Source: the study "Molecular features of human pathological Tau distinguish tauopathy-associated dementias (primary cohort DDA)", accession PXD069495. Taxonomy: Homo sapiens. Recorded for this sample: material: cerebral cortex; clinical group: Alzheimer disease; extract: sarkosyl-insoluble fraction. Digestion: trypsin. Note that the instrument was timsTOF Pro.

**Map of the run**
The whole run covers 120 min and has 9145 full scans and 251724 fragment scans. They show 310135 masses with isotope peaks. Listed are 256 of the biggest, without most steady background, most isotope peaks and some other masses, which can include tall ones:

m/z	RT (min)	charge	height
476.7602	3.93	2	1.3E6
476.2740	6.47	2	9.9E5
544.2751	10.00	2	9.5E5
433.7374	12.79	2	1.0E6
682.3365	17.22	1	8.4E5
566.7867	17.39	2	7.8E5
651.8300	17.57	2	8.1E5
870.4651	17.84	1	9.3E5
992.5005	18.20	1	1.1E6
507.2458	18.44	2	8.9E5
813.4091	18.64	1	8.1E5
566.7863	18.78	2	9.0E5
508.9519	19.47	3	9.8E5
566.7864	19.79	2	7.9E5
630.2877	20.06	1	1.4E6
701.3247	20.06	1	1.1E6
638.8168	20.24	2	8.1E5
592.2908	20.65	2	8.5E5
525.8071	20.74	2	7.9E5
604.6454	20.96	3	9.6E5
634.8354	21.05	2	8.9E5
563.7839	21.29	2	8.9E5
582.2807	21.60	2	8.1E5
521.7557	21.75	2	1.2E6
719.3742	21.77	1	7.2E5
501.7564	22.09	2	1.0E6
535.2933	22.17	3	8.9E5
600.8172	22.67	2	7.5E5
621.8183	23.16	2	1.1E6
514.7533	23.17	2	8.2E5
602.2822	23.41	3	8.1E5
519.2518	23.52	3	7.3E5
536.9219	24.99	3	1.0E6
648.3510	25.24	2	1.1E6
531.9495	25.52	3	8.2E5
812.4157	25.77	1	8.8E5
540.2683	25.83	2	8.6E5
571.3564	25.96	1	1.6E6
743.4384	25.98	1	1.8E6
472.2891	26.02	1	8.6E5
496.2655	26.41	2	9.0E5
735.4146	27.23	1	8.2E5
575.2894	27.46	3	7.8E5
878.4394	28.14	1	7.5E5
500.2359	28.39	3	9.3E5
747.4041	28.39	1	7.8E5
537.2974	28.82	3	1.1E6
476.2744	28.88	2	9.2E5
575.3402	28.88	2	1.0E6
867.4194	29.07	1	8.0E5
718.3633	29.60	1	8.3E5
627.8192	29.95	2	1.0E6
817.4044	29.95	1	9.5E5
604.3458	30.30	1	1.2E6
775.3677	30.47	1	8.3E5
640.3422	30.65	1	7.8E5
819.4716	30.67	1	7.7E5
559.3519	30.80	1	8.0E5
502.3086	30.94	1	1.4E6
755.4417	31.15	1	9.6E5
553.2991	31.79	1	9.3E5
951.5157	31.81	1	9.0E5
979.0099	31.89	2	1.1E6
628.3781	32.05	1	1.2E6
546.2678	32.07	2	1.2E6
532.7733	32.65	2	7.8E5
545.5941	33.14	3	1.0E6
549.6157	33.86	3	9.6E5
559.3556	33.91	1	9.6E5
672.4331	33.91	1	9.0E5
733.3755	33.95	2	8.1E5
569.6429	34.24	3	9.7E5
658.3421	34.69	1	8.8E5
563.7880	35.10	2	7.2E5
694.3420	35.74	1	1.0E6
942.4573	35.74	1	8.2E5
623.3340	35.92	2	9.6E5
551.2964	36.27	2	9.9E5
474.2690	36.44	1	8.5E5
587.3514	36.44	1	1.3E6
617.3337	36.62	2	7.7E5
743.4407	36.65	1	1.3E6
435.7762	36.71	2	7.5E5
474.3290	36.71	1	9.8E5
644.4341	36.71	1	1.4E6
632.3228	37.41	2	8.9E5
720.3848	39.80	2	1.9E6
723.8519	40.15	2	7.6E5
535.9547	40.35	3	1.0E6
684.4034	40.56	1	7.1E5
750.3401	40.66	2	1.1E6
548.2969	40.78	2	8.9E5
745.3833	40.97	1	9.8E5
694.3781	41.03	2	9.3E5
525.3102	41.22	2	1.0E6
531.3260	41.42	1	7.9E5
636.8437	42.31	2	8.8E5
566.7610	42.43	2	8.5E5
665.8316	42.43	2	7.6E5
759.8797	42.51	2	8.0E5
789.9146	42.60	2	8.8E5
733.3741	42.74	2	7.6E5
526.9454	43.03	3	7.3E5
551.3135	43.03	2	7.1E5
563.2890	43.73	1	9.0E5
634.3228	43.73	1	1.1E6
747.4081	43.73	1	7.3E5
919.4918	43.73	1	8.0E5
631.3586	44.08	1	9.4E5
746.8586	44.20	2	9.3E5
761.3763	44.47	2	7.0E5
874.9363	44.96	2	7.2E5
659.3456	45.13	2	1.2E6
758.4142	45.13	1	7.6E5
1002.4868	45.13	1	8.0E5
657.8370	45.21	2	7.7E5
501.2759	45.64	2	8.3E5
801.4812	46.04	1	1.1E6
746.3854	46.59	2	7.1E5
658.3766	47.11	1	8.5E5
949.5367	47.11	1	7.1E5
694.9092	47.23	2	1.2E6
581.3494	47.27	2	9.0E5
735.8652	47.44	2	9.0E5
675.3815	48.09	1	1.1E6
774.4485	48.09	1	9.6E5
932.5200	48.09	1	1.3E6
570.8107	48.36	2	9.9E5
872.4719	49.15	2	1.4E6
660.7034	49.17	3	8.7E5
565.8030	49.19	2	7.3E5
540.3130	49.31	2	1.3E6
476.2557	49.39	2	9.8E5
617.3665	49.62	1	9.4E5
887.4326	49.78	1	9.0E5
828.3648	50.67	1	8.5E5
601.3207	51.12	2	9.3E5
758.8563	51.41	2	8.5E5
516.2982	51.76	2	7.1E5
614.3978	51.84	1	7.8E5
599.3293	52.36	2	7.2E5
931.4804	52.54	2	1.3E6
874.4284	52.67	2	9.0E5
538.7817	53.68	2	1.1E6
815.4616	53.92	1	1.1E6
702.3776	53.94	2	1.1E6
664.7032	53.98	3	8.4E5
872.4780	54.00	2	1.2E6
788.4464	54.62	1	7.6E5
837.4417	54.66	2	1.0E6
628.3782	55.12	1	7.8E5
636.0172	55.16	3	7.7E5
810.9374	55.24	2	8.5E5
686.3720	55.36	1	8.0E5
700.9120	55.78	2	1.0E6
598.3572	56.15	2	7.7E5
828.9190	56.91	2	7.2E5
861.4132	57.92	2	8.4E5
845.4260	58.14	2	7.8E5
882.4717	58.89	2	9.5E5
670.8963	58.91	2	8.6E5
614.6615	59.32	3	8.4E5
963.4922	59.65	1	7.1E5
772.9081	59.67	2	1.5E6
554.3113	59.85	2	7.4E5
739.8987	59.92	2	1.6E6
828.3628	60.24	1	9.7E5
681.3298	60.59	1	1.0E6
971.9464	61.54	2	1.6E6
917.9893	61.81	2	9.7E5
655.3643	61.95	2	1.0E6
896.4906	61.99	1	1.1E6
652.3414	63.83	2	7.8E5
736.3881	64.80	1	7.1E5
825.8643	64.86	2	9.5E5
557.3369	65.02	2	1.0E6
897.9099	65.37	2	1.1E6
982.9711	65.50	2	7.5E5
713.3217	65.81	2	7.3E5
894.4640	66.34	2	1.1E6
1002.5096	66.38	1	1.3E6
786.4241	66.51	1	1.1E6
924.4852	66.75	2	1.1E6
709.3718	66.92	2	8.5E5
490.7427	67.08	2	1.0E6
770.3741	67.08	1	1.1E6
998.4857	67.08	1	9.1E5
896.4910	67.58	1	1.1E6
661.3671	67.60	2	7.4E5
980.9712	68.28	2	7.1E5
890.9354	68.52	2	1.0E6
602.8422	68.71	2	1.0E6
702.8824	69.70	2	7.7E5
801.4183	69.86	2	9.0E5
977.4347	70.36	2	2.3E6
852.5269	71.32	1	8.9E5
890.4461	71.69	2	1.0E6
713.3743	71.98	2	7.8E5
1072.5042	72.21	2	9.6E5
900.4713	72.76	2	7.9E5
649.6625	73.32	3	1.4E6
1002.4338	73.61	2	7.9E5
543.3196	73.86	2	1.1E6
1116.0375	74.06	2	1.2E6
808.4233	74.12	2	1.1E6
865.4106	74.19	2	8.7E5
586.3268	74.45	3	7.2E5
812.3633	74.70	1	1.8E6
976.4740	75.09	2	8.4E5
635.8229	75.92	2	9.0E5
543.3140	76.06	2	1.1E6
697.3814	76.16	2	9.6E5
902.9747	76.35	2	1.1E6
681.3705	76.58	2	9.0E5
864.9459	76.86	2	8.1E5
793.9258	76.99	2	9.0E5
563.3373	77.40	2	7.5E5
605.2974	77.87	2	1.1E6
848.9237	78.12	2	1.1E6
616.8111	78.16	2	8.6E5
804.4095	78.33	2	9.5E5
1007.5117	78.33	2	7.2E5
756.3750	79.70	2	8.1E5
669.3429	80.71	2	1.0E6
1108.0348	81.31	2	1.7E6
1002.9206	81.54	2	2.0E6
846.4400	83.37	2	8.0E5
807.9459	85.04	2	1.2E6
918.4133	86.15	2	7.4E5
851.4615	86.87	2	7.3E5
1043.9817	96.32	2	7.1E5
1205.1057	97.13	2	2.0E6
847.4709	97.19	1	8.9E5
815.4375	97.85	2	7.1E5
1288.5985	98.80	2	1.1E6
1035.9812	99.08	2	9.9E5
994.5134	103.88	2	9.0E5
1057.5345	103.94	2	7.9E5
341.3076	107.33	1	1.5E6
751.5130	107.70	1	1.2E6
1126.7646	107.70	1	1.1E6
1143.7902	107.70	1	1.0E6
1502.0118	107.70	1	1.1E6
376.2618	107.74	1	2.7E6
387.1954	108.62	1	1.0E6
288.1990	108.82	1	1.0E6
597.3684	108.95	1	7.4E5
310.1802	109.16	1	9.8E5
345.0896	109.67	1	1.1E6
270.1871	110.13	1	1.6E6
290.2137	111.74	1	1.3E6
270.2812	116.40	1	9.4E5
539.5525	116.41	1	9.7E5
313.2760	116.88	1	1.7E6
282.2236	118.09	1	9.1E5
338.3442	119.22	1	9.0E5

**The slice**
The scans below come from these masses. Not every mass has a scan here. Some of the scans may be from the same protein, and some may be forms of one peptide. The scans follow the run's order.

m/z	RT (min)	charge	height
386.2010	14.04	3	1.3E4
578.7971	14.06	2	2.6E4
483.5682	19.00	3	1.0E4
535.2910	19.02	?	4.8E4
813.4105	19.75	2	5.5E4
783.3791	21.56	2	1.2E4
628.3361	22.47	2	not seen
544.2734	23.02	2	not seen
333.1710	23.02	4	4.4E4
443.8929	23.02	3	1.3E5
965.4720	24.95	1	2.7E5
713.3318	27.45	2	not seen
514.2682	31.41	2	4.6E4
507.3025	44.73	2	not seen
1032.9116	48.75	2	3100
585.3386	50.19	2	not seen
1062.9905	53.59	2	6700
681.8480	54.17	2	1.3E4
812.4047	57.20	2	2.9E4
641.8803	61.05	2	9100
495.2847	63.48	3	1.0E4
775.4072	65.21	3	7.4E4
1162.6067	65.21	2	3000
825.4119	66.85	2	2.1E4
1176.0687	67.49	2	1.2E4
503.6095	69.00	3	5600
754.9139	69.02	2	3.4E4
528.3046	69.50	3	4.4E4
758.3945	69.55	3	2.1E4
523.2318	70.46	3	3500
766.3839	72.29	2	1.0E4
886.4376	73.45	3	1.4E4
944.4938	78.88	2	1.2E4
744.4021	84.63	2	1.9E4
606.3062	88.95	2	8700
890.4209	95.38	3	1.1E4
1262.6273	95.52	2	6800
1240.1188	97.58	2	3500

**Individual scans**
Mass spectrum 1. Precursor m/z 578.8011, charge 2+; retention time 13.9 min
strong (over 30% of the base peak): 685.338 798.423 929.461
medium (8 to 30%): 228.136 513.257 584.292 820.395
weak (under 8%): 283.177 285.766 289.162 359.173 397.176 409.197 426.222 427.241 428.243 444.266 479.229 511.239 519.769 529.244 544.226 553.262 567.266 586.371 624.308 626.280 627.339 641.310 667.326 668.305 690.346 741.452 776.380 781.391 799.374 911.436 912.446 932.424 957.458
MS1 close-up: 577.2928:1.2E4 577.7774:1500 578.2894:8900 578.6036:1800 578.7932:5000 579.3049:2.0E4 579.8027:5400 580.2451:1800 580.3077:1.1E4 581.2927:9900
Peak annotations: 289.162 (y2) | 426.222 (y3) | 513.257 (y4) | 584.292 (y5) | 685.338 (y6) | 798.423 (y7) | 929.461 (y8) | 228.136 (b3) | 359.173 (b4) | 409.197 (y3-NH3) | 567.266 (y5-NH3) | 667.326 (y6-H2O) | 668.305 (y6-NH3) | 781.391 (y7-NH3) | 912.446 (y8-NH3)
Assignment: AGVMITASHNR
Conf.: very strong
Source protein: Glucose 1,6-bisphosphate synthase (PGM2L1, Q6PCE3)

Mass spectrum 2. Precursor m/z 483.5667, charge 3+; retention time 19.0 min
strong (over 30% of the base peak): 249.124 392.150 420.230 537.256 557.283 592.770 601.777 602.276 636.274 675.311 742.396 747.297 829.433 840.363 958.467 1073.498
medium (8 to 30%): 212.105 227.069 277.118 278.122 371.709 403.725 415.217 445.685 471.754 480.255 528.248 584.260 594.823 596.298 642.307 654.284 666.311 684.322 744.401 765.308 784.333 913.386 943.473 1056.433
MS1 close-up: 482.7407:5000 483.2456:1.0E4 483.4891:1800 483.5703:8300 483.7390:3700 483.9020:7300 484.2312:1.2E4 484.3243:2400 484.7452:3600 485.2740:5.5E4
Peak annotations: 420.230 (y3) | 557.283 (y4) | 742.396 (y6) | 371.709 (y6++) | 829.433 (y7) | 415.217 (y7++) | 958.467 (y8) | 1073.498 (y9) | 537.256 (y9++) | 601.777 (y10++) | 675.311 (y11++) | 528.248 (y9-H2O++) | 592.770 (y10-H2O++) | 666.311 (y11-H2O++) | 249.124 (FE-CO internal) | 277.118 (FE internal) | 602.276 (y10++ isotope)
Assignment: VFEDESGKHWSK
Conf.: very strong
Source protein: D-aminoacyl-tRNA deacylase 1 (DTD1, Q8TEA8)

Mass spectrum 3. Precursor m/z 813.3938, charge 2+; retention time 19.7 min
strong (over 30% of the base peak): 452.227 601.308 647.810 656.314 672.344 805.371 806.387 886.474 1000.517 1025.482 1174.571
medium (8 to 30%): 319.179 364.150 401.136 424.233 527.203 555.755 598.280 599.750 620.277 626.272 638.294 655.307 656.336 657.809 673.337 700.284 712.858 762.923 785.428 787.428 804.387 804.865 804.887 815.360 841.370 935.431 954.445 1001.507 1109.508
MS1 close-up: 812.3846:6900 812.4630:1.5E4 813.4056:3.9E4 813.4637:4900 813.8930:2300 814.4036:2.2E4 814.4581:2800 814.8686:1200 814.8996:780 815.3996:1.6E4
Peak annotations: 319.179 (y3) | 601.308 (y6) | 672.344 (y7) | 785.428 (y8) | 886.474 (y9) | 1000.517 (y10) | 1174.571 (y11) | 656.314 (y12++) | 712.858 (y13++) | 452.227 (b4) | 626.272 (b5) | 841.370 (b7) | 954.445 (b8) | 1025.482 (b9) | 655.307 (y7-NH3) | 647.810 (y12-NH3++) | 424.233 (a4) | 598.280 (a5) | 804.387 (p-H2O++) | 804.887 (p-NH3++) | 527.203 (HC[+71.0371]NT internal)
Assignment: SNIHC[+71.0371]NTIAPNAGSR
Conf.: very strong
Source protein: Peroxisomal multifunctional enzyme type 2 (HSD17B4, P51659)

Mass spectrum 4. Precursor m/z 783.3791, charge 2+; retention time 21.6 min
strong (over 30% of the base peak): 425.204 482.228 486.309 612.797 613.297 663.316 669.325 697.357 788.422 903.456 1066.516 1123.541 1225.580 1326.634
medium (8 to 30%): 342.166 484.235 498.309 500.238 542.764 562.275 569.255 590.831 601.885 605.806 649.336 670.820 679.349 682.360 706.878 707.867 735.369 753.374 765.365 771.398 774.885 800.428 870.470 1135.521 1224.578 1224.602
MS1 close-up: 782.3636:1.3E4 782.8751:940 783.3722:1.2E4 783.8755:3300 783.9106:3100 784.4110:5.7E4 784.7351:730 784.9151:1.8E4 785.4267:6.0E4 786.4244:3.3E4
Peak annotations: 486.309 (y4) | 788.422 (y7) | 903.456 (y8) | 1066.516 (y9) | 1123.541 (y10) | 562.275 (y10++) | 1224.578 (y11) | 612.797 (y11++) | 663.316 (y12++) | 342.166 (b3) | 500.238 (b5) | 771.398 (y7-NH3) | 425.204 (b4-H2O) | 482.228 (b5-H2O) | 613.297 (y11++ isotope)
Assignment: [+26.0157]-DVTTGYDSSQPNKK
Conf.: strong
Source protein: Glucose 1,6-bisphosphate synthase (PGM2L1, Q6PCE3)

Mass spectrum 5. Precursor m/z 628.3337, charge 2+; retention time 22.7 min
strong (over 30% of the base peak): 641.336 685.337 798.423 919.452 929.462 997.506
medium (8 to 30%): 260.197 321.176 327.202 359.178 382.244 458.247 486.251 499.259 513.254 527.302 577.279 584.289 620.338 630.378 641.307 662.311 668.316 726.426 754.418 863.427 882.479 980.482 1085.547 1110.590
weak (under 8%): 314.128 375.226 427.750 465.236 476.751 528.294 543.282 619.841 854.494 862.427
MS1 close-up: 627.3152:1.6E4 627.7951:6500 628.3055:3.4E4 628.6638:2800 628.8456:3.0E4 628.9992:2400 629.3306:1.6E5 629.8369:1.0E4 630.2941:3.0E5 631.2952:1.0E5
Compared with scan 1, the neutral mass is about 99.07 Da heavier. The peaks in common include that scan's y4, y5, y6, y7 and y8. Moved by the same mass: that scan's b3 to 327.202 (b4 here), b4 to 458.247 (b5 here).
Peak annotations: 513.254 (y4) | 584.289 (y5) | 685.337 (y6) | 798.423 (y7) | 929.462 (y8) | 465.236 (y8++) | 1085.547 (y10) | 543.282 (y10++) | 327.202 (b4) | 458.247 (b5) | 668.316 (y6-NH3)
Assignment: VAGVMITASHNR
Conf.: very strong
Source protein: Glucose 1,6-bisphosphate synthase (PGM2L1, Q6PCE3)

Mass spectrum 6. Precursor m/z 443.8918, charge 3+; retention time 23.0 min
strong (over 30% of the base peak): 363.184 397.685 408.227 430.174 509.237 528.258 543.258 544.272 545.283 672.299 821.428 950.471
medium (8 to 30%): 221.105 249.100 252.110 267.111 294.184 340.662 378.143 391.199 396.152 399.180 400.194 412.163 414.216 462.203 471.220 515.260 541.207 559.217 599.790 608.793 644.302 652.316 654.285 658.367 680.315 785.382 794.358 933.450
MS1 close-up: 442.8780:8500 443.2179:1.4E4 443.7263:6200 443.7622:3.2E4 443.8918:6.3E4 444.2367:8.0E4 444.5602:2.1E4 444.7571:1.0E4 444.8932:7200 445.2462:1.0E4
Peak annotations: 294.184 (y2) | 408.227 (y3) | 545.283 (y4) | 658.367 (y5) | 821.428 (y6) | 950.471 (y7) | 544.272 (y8++) | 363.184 (y8+++) | 608.793 (y9++) | 509.237 (b4) | 672.299 (b5) | 785.382 (b6) | 391.199 (y3-NH3) | 528.258 (y4-NH3) | 933.450 (y7-NH3) | 599.790 (y9-H2O++) | 654.285 (b5-H2O) | 644.302 (a5) | 249.100 (EH-H2O internal) | 252.110 (HN internal) | 267.111 (EH internal) | 378.143 (EHE-H2O internal) | 396.152 (EHE internal) | 399.180 (HNF internal) | 412.163 (HEY-H2O internal) | 414.216 (YIH internal) | 430.174 (HEY internal) | 543.258 (HEYI internal) | 559.217 (EHEY internal)
Assignment: LEHEYIHNFK
Conf.: very strong
Source protein: Microtubule-associated protein RP/EB family member 2 (MAPRE2, Q15555) (or a close relative)

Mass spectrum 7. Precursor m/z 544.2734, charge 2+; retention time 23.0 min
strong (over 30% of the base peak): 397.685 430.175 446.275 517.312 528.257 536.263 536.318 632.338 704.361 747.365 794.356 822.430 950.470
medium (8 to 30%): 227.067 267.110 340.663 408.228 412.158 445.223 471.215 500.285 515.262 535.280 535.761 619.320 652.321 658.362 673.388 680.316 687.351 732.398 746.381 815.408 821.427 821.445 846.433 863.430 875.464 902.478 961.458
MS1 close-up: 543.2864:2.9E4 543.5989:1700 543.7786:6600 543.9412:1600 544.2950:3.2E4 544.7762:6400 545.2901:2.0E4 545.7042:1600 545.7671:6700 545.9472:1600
Relative to scan 6, this peptide measures about 242.12 Da lighter. Shared peaks include scan 6's y3, y5, y6 and y7. Moved by the same mass: scan 6's b4 to 267.110 (b2 here), b5 to 430.175 (b3 here).
Peak annotations: 408.228 (y3) | 658.362 (y5) | 821.427 (y6) | 950.470 (y7) | 267.110 (b2) | 430.175 (b3) | 680.316 (b5) | 340.663 (b5++) | 794.356 (b6) | 397.685 (b6++) | 471.215 (b7++) | 528.257 (y4-NH3) | 412.158 (b3-H2O) | 652.321 (a5) | 535.761 (p-NH3++) | 536.263 (p-NH3++ isotope)
Assignment: HEYIHNFK
Conf.: very strong
Source protein: Microtubule-associated protein RP/EB family member 2 (MAPRE2, Q15555) (or a close relative)

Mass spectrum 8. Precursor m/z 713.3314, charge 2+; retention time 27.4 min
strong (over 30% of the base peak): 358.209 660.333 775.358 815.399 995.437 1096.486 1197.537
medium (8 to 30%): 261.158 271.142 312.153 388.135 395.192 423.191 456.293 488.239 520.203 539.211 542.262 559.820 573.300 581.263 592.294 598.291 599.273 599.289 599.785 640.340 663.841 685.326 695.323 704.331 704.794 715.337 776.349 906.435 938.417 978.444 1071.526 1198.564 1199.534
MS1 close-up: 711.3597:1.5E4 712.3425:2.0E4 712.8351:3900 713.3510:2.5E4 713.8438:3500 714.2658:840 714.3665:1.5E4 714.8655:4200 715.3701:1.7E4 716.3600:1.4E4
Peak annotations: nothing assigned
Assignment: none found

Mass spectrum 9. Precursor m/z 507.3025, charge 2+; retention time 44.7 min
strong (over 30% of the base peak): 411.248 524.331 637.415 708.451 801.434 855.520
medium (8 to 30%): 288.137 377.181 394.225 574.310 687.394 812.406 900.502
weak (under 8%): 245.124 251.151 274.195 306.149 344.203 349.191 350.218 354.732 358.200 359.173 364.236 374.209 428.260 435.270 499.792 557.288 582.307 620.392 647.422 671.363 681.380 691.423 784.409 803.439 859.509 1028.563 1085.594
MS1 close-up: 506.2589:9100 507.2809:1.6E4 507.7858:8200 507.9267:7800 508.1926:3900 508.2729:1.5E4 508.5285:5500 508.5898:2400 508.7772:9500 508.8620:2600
Peak annotations: 411.248 (y3) | 524.331 (y4) | 637.415 (y5) | 708.451 (y6) | 354.732 (y6++) | 855.520 (y7) | 428.260 (y7++) | 306.149 (b3) | 377.181 (b4) | 394.225 (y3-NH3) | 620.392 (y5-NH3) | 691.423 (y6-NH3) | 288.137 (b3-H2O) | 359.173 (b4-H2O) | 251.151 (LH internal) | 350.218 (LHV internal) | 364.236 (ILH internal) | 435.270 (AILH internal)
Assignment: GTFAILHVR
Conf.: very strong
Source protein: Glucose 1,6-bisphosphate synthase (PGM2L1, Q6PCE3)

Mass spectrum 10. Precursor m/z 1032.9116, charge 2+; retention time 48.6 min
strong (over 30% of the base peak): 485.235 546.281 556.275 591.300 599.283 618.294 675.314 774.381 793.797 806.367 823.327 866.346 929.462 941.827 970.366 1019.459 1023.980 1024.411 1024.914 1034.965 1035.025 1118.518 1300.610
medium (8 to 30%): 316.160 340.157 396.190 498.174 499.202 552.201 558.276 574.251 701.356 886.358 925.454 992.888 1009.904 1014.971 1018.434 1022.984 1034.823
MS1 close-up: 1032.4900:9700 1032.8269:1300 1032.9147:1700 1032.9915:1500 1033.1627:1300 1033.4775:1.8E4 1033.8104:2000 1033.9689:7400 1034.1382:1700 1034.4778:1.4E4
Peak annotations: 806.367 (y7) | 866.346 (y16++) | 970.366 (b10) | 316.160 (y2-NH3) | 1024.411 (p-NH3++) | 1024.914 (p-NH3++ isotope)
Assignment: MTTSGGGGFC[+71.0371]DC[+71.0371]GDTEAWK
Conf.: weak
Source protein: E3 ubiquitin-protein ligase UBR2 (UBR2, Q8IWV8), if the peptide is right

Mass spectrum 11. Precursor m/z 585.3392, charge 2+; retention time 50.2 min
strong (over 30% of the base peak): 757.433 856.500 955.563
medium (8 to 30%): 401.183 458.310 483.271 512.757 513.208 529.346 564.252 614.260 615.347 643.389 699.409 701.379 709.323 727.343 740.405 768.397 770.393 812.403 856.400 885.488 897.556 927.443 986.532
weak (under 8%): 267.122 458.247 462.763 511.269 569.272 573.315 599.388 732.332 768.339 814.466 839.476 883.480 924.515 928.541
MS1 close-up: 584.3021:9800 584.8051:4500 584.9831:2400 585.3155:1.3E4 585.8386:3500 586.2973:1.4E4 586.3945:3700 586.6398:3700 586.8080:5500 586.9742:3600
Peak annotations: 458.310 (y4) | 529.346 (y5) | 643.389 (y6) | 757.433 (y7) | 856.500 (y8) | 955.563 (y9) | 740.405 (y7-NH3) | 839.476 (y8-NH3)
Assignment: DVVVNNAGILR
Conf.: very strong
Source protein: Peroxisomal multifunctional enzyme type 2 (HSD17B4, P51659)

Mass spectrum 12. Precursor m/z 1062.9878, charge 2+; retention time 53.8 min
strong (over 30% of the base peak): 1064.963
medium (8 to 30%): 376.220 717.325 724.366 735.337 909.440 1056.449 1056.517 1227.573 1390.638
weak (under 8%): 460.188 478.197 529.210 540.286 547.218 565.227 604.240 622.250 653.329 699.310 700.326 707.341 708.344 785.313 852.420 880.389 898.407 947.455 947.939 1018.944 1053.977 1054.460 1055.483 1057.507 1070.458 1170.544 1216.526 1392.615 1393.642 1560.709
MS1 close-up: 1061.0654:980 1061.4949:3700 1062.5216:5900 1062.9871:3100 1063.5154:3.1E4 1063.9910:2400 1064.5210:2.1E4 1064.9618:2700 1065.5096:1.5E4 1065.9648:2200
Peak annotations: 376.220 (y4) | 653.329 (y6) | 724.366 (y7) | 852.420 (y8) | 909.440 (y9) | 1056.517 (y10) | 1170.544 (y11) | 1227.573 (y12) | 1390.638 (y13) | 478.197 (b5) | 565.227 (b6) | 622.250 (b7) | 735.337 (b8) | 898.407 (b9) | 1216.526 (b12) | 707.341 (y7-NH3) | 460.188 (b5-H2O) | 547.218 (b6-H2O) | 604.240 (b7-H2O) | 717.325 (b8-H2O) | 880.389 (b9-H2O) | 1053.977 (p-H2O++) | 1054.460 (p-NH3++)
Assignment: MTSSASGIYGNFGQANYSAAK
Conf.: very strong
Source protein: Peroxisomal multifunctional enzyme type 2 (HSD17B4, P51659)

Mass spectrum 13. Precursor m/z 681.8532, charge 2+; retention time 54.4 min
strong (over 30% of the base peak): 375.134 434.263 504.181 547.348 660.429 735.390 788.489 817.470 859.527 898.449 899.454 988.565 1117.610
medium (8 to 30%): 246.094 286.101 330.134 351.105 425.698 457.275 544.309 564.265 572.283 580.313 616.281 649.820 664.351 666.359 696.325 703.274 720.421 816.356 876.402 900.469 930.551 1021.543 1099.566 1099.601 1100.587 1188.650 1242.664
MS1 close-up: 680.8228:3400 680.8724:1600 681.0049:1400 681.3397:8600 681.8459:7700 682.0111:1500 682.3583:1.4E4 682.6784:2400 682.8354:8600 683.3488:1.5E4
Peak annotations: 434.263 (y4) | 547.348 (y5) | 660.429 (y6) | 788.489 (y7) | 859.527 (y8) | 988.565 (y9) | 1117.610 (y10) | 1188.650 (y11) | 246.094 (b2) | 375.134 (b3) | 504.181 (b4) | 703.274 (b6) | 816.356 (b7) | 1099.601 (y10-H2O) | 1100.587 (y10-NH3)
Assignment: C[+71.0371]AEEAQLISSLK
Conf.: very strong
Source protein: Epidermal growth factor receptor substrate 15 (EPS15, P42566)

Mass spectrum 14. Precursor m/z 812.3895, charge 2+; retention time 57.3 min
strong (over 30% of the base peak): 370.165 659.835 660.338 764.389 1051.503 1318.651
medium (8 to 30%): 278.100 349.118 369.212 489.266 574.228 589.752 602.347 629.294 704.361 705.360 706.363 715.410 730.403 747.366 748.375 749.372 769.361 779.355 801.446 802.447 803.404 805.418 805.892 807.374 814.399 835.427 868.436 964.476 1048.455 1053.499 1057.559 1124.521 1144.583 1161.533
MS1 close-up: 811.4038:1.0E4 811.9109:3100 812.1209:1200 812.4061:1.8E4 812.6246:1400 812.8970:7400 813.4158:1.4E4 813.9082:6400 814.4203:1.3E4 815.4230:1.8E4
Peak annotations: 764.389 (y6) | 835.427 (y7) | 964.476 (y8) | 1051.503 (y9) | 1318.651 (y12) | 659.835 (y12++) | 747.366 (y6-NH3) | 278.100 (a2) | 660.338 (y12++ isotope)
Assignment: MC[+71.0371]PGLSEAPELYSR
Conf.: strong
Source protein: Mas-related G-protein coupled receptor member F (MRGPRF, Q96AM1)

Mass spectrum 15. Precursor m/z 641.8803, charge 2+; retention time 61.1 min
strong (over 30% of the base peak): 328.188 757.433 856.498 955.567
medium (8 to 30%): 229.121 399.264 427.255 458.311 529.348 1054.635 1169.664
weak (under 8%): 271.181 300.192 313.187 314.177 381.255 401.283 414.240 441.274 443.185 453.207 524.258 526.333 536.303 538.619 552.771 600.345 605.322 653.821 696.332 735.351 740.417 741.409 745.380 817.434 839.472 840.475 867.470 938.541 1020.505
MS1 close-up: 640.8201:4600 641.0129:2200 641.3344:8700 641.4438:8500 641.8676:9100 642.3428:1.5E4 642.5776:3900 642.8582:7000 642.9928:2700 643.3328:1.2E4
Relative to scan 11, the neutral mass is about 113.08 Da heavier. Recurring here: scan 11's y4, y5, y7, y8 and y9.
Peak annotations: 401.283 (y3) | 458.311 (y4) | 529.348 (y5) | 757.433 (y7) | 856.498 (y8) | 955.567 (y9) | 1054.635 (y10) | 1169.664 (y11) | 229.121 (b2) | 328.188 (b3) | 427.255 (b4) | 526.333 (b5) | 271.181 (y2-NH3) | 441.274 (y4-NH3) | 740.417 (y7-NH3) | 839.472 (y8-NH3) | 938.541 (y9-NH3) | 300.192 (a3) | 399.264 (a4) | 313.187 (VVN internal)
Assignment: IDVVVNNAGILR
Conf.: very strong
Source protein: Peroxisomal multifunctional enzyme type 2 (HSD17B4, P51659)

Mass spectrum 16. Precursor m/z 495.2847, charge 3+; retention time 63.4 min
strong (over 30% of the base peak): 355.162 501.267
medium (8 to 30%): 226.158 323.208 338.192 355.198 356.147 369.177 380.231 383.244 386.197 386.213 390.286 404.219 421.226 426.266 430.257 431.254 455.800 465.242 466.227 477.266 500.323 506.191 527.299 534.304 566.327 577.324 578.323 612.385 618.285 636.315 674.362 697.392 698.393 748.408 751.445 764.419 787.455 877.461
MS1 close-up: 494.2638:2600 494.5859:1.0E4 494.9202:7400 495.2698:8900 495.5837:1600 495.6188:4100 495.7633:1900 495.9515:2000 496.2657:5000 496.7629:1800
Peak annotations: 404.219 (y3) | 501.267 (y4) | 697.392 (y6) | 577.324 (b5) | 674.362 (b6) | 787.455 (b7) | 386.197 (y3-H2O) | 323.208 (KPP internal) | 355.162 (PEQ internal)
Assignment: FGFKPPIPVPEQK
Conf.: moderate
Source protein: Glucose 1,6-bisphosphate synthase (PGM2L1, Q6PCE3), if the peptide is right

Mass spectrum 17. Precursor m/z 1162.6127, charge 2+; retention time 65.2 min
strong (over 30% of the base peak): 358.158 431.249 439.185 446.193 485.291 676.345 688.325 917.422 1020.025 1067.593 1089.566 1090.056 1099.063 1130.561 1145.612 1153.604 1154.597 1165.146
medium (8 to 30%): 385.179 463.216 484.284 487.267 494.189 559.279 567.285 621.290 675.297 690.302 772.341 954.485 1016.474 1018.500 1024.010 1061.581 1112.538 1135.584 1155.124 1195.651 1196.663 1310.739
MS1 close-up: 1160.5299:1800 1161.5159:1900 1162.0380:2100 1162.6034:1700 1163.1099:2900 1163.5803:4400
Peak annotations: 484.284 (y4) | 954.485 (y8) | 1067.593 (y9) | 1195.651 (y10) | 1061.581 (y18++) | 446.193 (b4) | 559.279 (b5) | 688.325 (b6) | 917.422 (b8) | 1016.474 (b9) | 1089.566 (b19++) | 772.341 (b7-NH3) | 1112.538 (b10-NH3) | 1024.010 (b18-H2O++) | 1153.604 (p-H2O++) | 1196.663 (y10 isotope)
Assignment: SDKDLETQVIQLNEQVHSLK
Conf.: very strong
Source protein: Microtubule-associated protein RP/EB family member 2 (MAPRE2, Q15555)

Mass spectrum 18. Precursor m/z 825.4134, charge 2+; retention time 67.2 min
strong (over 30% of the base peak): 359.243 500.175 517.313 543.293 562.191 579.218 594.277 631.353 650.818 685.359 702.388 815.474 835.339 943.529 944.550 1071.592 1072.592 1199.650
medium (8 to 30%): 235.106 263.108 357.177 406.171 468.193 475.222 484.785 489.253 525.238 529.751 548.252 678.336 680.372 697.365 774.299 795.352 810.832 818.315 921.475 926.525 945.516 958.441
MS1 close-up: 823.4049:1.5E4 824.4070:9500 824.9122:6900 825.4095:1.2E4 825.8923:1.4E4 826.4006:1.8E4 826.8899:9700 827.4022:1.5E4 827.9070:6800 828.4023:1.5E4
Peak annotations: 359.243 (y3) | 517.313 (y5) | 631.353 (y6) | 702.388 (y7) | 815.474 (y8) | 943.529 (y9) | 1071.592 (y10) | 1199.650 (y11) | 579.218 (b4) | 835.339 (b6) | 685.359 (y7-NH3) | 562.191 (b4-NH3) | 818.315 (b6-NH3) | 406.171 (NYQ internal)
Assignment: [+42.0106]-MNYQQQLANSAAIR
Conf.: very strong
Source protein: Arf-GAP with GTPase, ANK repeat and PH domain-containing protein 1 (AGAP1, Q9UPQ3)

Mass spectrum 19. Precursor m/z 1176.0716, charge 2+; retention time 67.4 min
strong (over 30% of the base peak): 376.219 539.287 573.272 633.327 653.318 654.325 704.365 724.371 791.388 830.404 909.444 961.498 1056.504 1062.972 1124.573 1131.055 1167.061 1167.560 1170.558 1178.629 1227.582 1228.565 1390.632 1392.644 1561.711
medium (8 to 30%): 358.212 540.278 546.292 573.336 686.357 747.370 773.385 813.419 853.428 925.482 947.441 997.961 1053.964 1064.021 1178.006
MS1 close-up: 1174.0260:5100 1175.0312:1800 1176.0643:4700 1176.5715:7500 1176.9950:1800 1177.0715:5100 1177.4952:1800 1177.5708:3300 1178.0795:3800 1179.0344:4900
Compared with scan 12, the neutral mass is about 226.17 Da heavier. Recurring here: scan 12's y4, y6, y7, y9, y10, y11, y12 and y13. Moved by the same mass: that scan's b5 to 704.365 (b7 here), b6 to 791.388 (b8 here), b8 to 961.498 (b10 here), b9 to 1124.573 (b11 here).
Peak annotations: 376.219 (y4) | 539.287 (y5) | 653.318 (y6) | 724.371 (y7) | 909.444 (y9) | 1056.504 (y10) | 1170.558 (y11) | 1227.582 (y12) | 1390.632 (y13) | 1062.972 (y21++) | 358.212 (b3) | 546.292 (b5) | 633.327 (b6) | 704.365 (b7) | 791.388 (b8) | 961.498 (b10) | 1124.573 (b11) | 1053.964 (y21-H2O++) | 686.357 (b7-H2O) | 773.385 (b8-H2O) | 830.404 (b9-H2O) | 1167.061 (p-H2O++) | 1167.560 (p-NH3++)
Assignment: IIMTSSASGIYGNFGQANYSAAK
Conf.: very strong
Source protein: Peroxisomal multifunctional enzyme type 2 (HSD17B4, P51659)

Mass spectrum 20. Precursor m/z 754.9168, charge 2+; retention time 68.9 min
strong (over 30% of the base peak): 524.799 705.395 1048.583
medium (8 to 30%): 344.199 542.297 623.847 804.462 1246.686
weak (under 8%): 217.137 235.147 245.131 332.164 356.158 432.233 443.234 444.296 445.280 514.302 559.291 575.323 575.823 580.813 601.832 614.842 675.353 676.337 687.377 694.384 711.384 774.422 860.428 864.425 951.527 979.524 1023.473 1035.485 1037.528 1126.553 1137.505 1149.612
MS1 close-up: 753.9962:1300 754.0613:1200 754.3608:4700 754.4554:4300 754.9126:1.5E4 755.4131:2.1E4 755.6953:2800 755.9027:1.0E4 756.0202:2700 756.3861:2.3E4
Peak annotations: 445.280 (y4) | 705.395 (y6) | 804.462 (y7) | 951.527 (y8) | 1048.583 (y9) | 524.799 (y9++) | 1149.612 (y10) | 575.323 (y10++) | 1246.686 (y11) | 623.847 (y11++) | 614.842 (y11-H2O++) | 245.131 (b2-H2O) | 443.234 (b4-H2O) | 235.147 (a2) | 344.199 (PFV internal) | 542.297 (PTPFV internal) | 559.291 (PYAVQ internal) | 675.353 (PFVPYA internal) | 575.823 (y10++ isotope)
Assignment: YVPTPFVPYAVQK
Conf.: very strong
Source protein: Glucose 1,6-bisphosphate synthase (PGM2L1, Q6PCE3)

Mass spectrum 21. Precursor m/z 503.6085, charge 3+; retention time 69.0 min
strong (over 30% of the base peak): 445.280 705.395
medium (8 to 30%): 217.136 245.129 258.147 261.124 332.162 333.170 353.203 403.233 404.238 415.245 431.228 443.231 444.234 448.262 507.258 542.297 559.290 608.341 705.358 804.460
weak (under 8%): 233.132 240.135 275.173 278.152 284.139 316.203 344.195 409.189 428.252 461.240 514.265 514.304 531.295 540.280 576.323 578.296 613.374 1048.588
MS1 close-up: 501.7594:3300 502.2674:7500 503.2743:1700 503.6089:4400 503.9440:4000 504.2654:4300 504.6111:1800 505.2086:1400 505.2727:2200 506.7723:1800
The same neutral mass as scan 20, at another charge and at about the same time. The peaks in common include scan 20's y4, y6, y7 and y9.
Peak annotations: 275.173 (y2) | 445.280 (y4) | 608.341 (y5) | 705.395 (y6) | 353.203 (y6++) | 804.460 (y7) | 1048.588 (y9) | 461.240 (b4) | 705.358 (b6) | 258.147 (y2-NH3) | 428.252 (y4-NH3) | 245.129 (b2-H2O) | 443.231 (b4-H2O) | 540.280 (b5-H2O) | 261.124 (PY internal) | 332.162 (PYA internal) | 344.195 (PFV internal) | 431.228 (VPYA internal) | 507.258 (FVPY internal) | 542.297 (PTPFV internal) | 559.290 (PYAVQ internal)
Assignment: YVPTPFVPYAVQK
Conf.: very strong
Source protein: Glucose 1,6-bisphosphate synthase (PGM2L1, Q6PCE3)

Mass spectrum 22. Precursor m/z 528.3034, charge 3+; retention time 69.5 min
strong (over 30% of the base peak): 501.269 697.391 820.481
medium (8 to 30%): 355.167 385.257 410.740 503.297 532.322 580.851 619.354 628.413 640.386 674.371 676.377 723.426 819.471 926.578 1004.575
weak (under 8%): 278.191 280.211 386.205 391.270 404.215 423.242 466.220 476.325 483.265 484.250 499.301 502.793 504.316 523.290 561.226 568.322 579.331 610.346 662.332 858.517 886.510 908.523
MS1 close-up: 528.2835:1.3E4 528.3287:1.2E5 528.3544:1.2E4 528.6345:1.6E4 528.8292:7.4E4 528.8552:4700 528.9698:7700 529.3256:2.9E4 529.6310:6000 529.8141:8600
Peak annotations: 404.215 (y3) | 501.269 (y4) | 697.391 (y6) | 1004.575 (y9) | 502.793 (y9++) | 640.386 (y11++) | 579.331 (b5) | 676.377 (b6) | 886.510 (b8) | 386.205 (y3-H2O) | 483.265 (y4-H2O) | 484.250 (y4-NH3) | 504.316 (PPIPV internal) | 503.297 (y9++ isotope)
Assignment: VFGFKPPIPVPEQK
Conf.: strong
Source protein: Glucose 1,6-bisphosphate synthase (PGM2L1, Q6PCE3)

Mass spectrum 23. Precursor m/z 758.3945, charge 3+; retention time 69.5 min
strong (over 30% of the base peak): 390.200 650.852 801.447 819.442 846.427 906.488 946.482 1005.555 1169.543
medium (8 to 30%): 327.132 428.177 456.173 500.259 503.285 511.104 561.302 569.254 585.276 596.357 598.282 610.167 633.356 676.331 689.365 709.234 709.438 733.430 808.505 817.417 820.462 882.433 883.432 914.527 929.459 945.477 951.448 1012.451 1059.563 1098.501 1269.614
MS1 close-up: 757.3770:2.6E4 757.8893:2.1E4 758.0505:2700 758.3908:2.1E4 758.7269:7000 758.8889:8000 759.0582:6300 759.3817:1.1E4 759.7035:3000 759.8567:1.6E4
Peak annotations: 1005.555 (y10) | 503.285 (y10++) | 946.482 (y20++) | 882.433 (b10) | 689.365 (y7-H2O) | 883.432 (b10 isotope)
Assignment: QVPGGAFPGASAMPRAAGM[+15.9949]VGLSK
Conf.: very weak
Other contenders: QVPGGAFPGASAM[+15.9949]PRAAGMVGLSK, very weak
Source protein: Transcriptional activator MN1 (MN1, Q10571), if the peptide is right

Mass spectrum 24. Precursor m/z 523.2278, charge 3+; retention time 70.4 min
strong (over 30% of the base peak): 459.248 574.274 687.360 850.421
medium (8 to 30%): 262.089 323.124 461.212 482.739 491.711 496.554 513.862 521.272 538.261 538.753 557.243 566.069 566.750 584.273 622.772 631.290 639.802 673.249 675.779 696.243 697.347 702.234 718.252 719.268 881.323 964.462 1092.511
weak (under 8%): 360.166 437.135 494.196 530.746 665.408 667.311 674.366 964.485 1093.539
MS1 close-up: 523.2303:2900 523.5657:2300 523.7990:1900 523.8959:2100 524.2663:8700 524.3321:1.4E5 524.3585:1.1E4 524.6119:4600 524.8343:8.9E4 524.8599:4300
Peak annotations: 459.248 (y3) | 574.274 (y4) | 687.360 (y5) | 850.421 (y6) | 964.462 (y7) | 482.739 (y7++) | 1092.511 (y8) | 639.802 (y9++) | 718.252 (b5) | 881.323 (b6) | 557.243 (y4-NH3) | 538.261 (y8-NH3++) | 631.290 (y9-NH3++) | 262.089 (a2)
Assignment: N[+0.9840]C[+71.0371]WQNYLDFHR
Conf.: very strong
Source protein: Cytochrome c oxidase subunit 6B1 (COX6B1, P14854)

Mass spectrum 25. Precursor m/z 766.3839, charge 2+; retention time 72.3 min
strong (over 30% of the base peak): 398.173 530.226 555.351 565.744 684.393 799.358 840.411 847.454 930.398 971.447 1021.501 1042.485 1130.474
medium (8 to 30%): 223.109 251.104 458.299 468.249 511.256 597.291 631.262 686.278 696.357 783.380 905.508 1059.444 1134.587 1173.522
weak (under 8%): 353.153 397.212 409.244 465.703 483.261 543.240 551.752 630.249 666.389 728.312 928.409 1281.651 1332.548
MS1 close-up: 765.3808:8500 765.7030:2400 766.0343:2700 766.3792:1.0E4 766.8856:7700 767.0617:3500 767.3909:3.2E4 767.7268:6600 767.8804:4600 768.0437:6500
Peak annotations: 458.299 (y4) | 555.351 (y5) | 684.393 (y6) | 847.454 (y7) | 1021.501 (y8) | 1134.587 (y9) | 1281.651 (y10) | 251.104 (b2) | 398.173 (b3) | 511.256 (b4) | 666.389 (y6-H2O) | 223.109 (a2) | 483.261 (a4) | 409.244 (PPTI internal)
Assignment: SYFLC[+71.0371]YEPPTIK
Conf.: very strong
Source protein: Glucose 1,6-bisphosphate synthase (PGM2L1, Q6PCE3)

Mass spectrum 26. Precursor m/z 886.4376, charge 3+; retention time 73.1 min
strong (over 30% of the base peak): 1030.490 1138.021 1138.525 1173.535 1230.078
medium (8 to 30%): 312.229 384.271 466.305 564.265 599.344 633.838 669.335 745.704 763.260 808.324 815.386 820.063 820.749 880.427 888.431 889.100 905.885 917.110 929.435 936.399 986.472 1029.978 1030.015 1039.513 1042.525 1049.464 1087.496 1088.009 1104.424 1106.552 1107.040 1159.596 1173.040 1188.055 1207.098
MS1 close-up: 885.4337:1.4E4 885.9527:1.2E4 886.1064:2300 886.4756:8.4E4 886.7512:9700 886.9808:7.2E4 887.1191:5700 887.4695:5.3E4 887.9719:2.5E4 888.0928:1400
Peak annotations: 564.265 (y4) | 808.324 (y6) | 936.399 (y7) | 1049.464 (y8) | 888.431 (y15++) | 1029.978 (y18++) | 1087.496 (y19++) | 1138.021 (y20++) | 1173.535 (y21++) | 1230.078 (y22++) | 312.229 (b3) | 599.344 (b6) | 633.838 (b12++) | 466.305 (b5-H2O) | 880.427 (p-H2O+++) | 1138.525 (y20++ isotope)
Assignment: VVLATDPDADRLAAAELQEN[+0.9840]GC[+71.0371]WK
Conf.: strong
Source protein: Glucose 1,6-bisphosphate synthase (PGM2L1, Q6PCE3)

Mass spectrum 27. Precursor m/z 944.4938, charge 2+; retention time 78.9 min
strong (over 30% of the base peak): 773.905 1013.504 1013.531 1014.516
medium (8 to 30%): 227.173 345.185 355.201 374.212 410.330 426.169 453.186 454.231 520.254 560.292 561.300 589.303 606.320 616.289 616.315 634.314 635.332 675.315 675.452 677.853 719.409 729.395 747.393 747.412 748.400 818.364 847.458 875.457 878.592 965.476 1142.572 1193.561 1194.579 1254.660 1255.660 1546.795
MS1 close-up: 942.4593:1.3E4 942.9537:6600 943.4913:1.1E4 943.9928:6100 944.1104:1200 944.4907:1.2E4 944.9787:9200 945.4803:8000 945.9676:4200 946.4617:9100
Peak annotations: 374.212 (y3) | 560.292 (y4) | 675.315 (y5) | 1013.504 (y8) | 1254.660 (y10) | 634.314 (b6) | 747.412 (b7) | 875.457 (b8) | 454.231 (b5-NH3) | 616.315 (b6-H2O) | 729.395 (b7-H2O) | 606.320 (a6) | 847.458 (a8)
Assignment: AALTNYLQPQLDWQAR
Conf.: strong
Source protein: Transport and Golgi organization protein 2 homolog (TANGO2, Q6ICL3)

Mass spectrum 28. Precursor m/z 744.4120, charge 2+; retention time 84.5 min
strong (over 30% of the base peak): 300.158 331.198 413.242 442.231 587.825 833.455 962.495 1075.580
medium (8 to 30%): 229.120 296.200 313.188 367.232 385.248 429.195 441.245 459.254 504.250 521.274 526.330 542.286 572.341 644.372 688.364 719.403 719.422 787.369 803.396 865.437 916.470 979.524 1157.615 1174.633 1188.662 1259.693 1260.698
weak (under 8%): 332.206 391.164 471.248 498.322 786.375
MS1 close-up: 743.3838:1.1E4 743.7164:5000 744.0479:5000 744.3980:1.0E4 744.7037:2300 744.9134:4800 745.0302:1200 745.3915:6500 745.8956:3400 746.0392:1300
Peak annotations: 331.198 (y3) | 459.254 (y4) | 572.341 (y5) | 719.403 (y6) | 833.455 (y7) | 962.495 (y8) | 1075.580 (y9) | 1188.662 (y10) | 1259.693 (y11) | 229.120 (b2) | 300.158 (b3) | 413.242 (b4) | 526.330 (b5) | 916.470 (b8) | 1157.615 (b10) | 313.188 (y3-H2O) | 441.245 (y4-H2O) | 442.231 (y4-NH3) | 385.248 (a4) | 391.164 (ENF internal) | 1260.698 (y11 isotope)
Assignment: IDALIENFLQPSK
Conf.: very strong
Source protein: Glucose 1,6-bisphosphate synthase (PGM2L1, Q6PCE3)

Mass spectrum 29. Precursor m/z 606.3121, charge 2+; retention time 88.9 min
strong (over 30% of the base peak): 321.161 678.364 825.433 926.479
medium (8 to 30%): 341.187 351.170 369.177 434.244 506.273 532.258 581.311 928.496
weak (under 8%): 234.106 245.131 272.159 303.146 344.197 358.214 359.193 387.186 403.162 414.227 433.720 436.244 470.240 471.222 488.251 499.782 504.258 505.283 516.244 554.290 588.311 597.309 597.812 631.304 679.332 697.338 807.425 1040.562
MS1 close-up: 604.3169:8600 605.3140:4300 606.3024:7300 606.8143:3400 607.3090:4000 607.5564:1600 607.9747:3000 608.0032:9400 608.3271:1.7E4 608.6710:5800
Peak annotations: 321.161 (y2) | 434.244 (y3) | 581.311 (y4) | 678.364 (y5) | 825.433 (y6) | 926.479 (y7) | 387.186 (b4) | 631.304 (b6) | 303.146 (y2-H2O) | 369.177 (b4-H2O) | 516.244 (b5-H2O) | 359.193 (a4) | 597.309 (p-H2O++) | 245.131 (FP internal) | 272.159 (GLT internal) | 358.214 (PFI internal) | 505.283 (FPFI internal) | 532.258 (PFIC[+71.0371] internal) | 597.812 (p-H2O++ isotope)
Assignment: N[+0.9840]GLTFPFIC[+71.0371]K
Conf.: strong
Source protein: Inositol-tetrakisphosphate 1-kinase (ITPK1, Q13572)

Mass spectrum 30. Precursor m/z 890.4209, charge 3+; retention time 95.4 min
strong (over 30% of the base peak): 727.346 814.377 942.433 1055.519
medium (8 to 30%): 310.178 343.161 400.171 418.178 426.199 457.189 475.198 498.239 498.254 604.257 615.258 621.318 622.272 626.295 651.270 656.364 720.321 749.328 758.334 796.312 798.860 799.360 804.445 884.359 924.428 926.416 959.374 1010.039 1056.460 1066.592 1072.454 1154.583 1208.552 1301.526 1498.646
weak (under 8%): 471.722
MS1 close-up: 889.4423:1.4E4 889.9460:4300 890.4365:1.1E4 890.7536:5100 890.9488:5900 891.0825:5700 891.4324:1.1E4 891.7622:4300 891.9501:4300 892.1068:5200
Peak annotations: 310.178 (y2) | 498.239 (y4) | 626.295 (y5) | 727.346 (y6) | 814.377 (y7) | 942.433 (y8) | 471.722 (y8++) | 1055.519 (y9) | 1154.583 (y10) | 418.178 (b5) | 475.198 (b6) | 622.272 (b7) | 796.312 (b8) | 959.374 (b9) | 1072.454 (b10) | 1301.526 (b12) | 924.428 (y8-H2O) | 400.171 (b5-H2O) | 457.189 (b6-H2O) | 604.257 (b7-H2O) | 1498.646 (b14-NH3) | 343.161 (IND internal)
Assignment: SAMGAGFC[+71.0371]YINDLTVIQSTQGMYK
Conf.: very strong
Source protein: Glucose 1,6-bisphosphate synthase (PGM2L1, Q6PCE3)

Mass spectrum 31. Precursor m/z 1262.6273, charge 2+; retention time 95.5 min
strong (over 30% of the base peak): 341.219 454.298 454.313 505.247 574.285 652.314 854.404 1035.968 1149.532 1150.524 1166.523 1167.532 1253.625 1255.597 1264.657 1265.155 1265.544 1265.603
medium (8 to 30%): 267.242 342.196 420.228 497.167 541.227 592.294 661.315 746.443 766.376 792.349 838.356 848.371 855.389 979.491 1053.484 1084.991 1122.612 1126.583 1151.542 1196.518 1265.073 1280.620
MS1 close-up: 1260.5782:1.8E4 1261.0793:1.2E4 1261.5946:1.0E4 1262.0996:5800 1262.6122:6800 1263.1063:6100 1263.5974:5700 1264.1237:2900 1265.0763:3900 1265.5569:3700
Peak annotations: 505.247 (y4) | 652.314 (y5) | 1166.523 (y10) | 1035.968 (y18++) | 1149.532 (y20++) | 341.219 (b3) | 454.298 (b4) | 1253.625 (p-H2O++)
Assignment: LINLPEDYSSLINQASNFSC[+71.0371]PK
Conf.: strong
Source protein: E3 ubiquitin-protein ligase UBR2 (UBR2, Q8IWV8)

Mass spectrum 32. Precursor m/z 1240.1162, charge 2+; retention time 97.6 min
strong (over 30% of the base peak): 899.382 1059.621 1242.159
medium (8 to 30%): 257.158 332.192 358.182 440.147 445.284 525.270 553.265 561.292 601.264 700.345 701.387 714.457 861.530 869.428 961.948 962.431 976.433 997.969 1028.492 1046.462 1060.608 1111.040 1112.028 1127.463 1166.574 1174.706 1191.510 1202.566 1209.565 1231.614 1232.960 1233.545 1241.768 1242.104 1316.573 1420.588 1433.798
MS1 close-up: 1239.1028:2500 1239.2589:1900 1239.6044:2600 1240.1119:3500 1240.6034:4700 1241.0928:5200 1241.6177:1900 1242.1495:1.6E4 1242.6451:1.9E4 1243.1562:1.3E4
Peak annotations: 332.192 (y3) | 445.284 (y4) | 714.457 (y7) | 861.530 (y8) | 1059.621 (y10) | 1433.798 (y13) | 1028.492 (y19++) | 1166.574 (y21++) | 553.265 (b4) | 899.382 (b8) | 1046.462 (b9) | 1420.588 (b12) | 525.270 (a4) | 1231.614 (p-NH3++)
Assignment: FIYEGSSDFSC[+71.0371]LPTFGVIIGQK
Conf.: strong
Source protein: Peroxisomal multifunctional enzyme type 2 (HSD17B4, P51659)

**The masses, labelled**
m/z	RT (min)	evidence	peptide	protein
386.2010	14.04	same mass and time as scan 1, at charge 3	AGVMITASHNR	PGM2L1
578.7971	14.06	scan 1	AGVMITASHNR	PGM2L1
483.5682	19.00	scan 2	VFEDESGKHWSK	DTD1
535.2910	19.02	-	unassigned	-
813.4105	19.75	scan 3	SNIHC[+71.0371]NTIAPNAGSR	HSD17B4
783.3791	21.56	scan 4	[+26.0157]-DVTTGYDSSQPNKK	PGM2L1
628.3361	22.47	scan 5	VAGVMITASHNR	PGM2L1
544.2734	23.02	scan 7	HEYIHNFK	MAPRE2 (or a close relative)
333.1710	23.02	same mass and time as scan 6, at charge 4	LEHEYIHNFK	MAPRE2 (or a close relative)
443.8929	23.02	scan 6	LEHEYIHNFK	MAPRE2 (or a close relative)
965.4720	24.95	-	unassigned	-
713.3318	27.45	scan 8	unassigned	-
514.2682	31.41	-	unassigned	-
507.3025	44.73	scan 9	GTFAILHVR	PGM2L1
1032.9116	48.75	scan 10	MTTSGGGGFC[+71.0371]DC[+71.0371]GDTEAWK (uncertain)	UBR2, if the peptide is right
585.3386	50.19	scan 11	DVVVNNAGILR	HSD17B4
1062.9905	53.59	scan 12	MTSSASGIYGNFGQANYSAAK	HSD17B4
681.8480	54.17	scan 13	C[+71.0371]AEEAQLISSLK	EPS15
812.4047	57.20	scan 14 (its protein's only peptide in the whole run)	MC[+71.0371]PGLSEAPELYSR	MRGPRF (rests on one peptide)
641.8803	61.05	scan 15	IDVVVNNAGILR	HSD17B4
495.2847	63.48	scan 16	FGFKPPIPVPEQK (uncertain)	PGM2L1, if the peptide is right
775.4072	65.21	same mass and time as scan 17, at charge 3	SDKDLETQVIQLNEQVHSLK	MAPRE2
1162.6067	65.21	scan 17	SDKDLETQVIQLNEQVHSLK	MAPRE2
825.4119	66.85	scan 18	[+42.0106]-MNYQQQLANSAAIR	AGAP1
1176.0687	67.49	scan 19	IIMTSSASGIYGNFGQANYSAAK	HSD17B4
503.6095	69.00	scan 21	YVPTPFVPYAVQK	PGM2L1
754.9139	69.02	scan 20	YVPTPFVPYAVQK	PGM2L1
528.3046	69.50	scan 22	VFGFKPPIPVPEQK	PGM2L1
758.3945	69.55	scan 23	QVPGGAFPGASAMPRAAGM[+15.9949]VGLSK (only a guess)	MN1, if the peptide is right
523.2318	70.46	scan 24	N[+0.9840]C[+71.0371]WQNYLDFHR	COX6B1
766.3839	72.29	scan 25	SYFLC[+71.0371]YEPPTIK	PGM2L1
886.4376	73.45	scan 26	VVLATDPDADRLAAAELQEN[+0.9840]GC[+71.0371]WK	PGM2L1
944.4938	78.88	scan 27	AALTNYLQPQLDWQAR	TANGO2
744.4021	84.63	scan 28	IDALIENFLQPSK	PGM2L1
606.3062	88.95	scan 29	N[+0.9840]GLTFPFIC[+71.0371]K	ITPK1
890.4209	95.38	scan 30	SAMGAGFC[+71.0371]YINDLTVIQSTQGMYK	PGM2L1
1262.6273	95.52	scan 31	LINLPEDYSSLINQASNFSC[+71.0371]PK	UBR2
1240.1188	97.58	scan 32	FIYEGSSDFSC[+71.0371]LPTFGVIIGQK	HSD17B4

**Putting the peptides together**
- Scans 1, 4, 5, 9, 20, 21, 22, 25, 26, 28 and 30: 10 peptides of Glucose 1,6-bisphosphate synthase (PGM2L1, Q6PCE3). These scans cover residues 74-97, 151-163, 167-178, 279-292, 327-350, 490-501, 521-543 and 602-614 of its 622 residues. Scan 16 may belong here too.
- Scans 3, 11, 12, 15, 19 and 32: 6 peptides of Peroxisomal multifunctional enzyme type 2 (HSD17B4, P51659). These scans cover residues 93-104, 146-168, 185-199 and 363-384 of its 736 residues.
- Scans 6, 7 and 17: 3 peptides of Microtubule-associated protein RP/EB family member 2 (MAPRE2, Q15555). These scans cover residues 110-119 and 236-255 of its 327 residues. 2 of the peptides could also come from a close relative.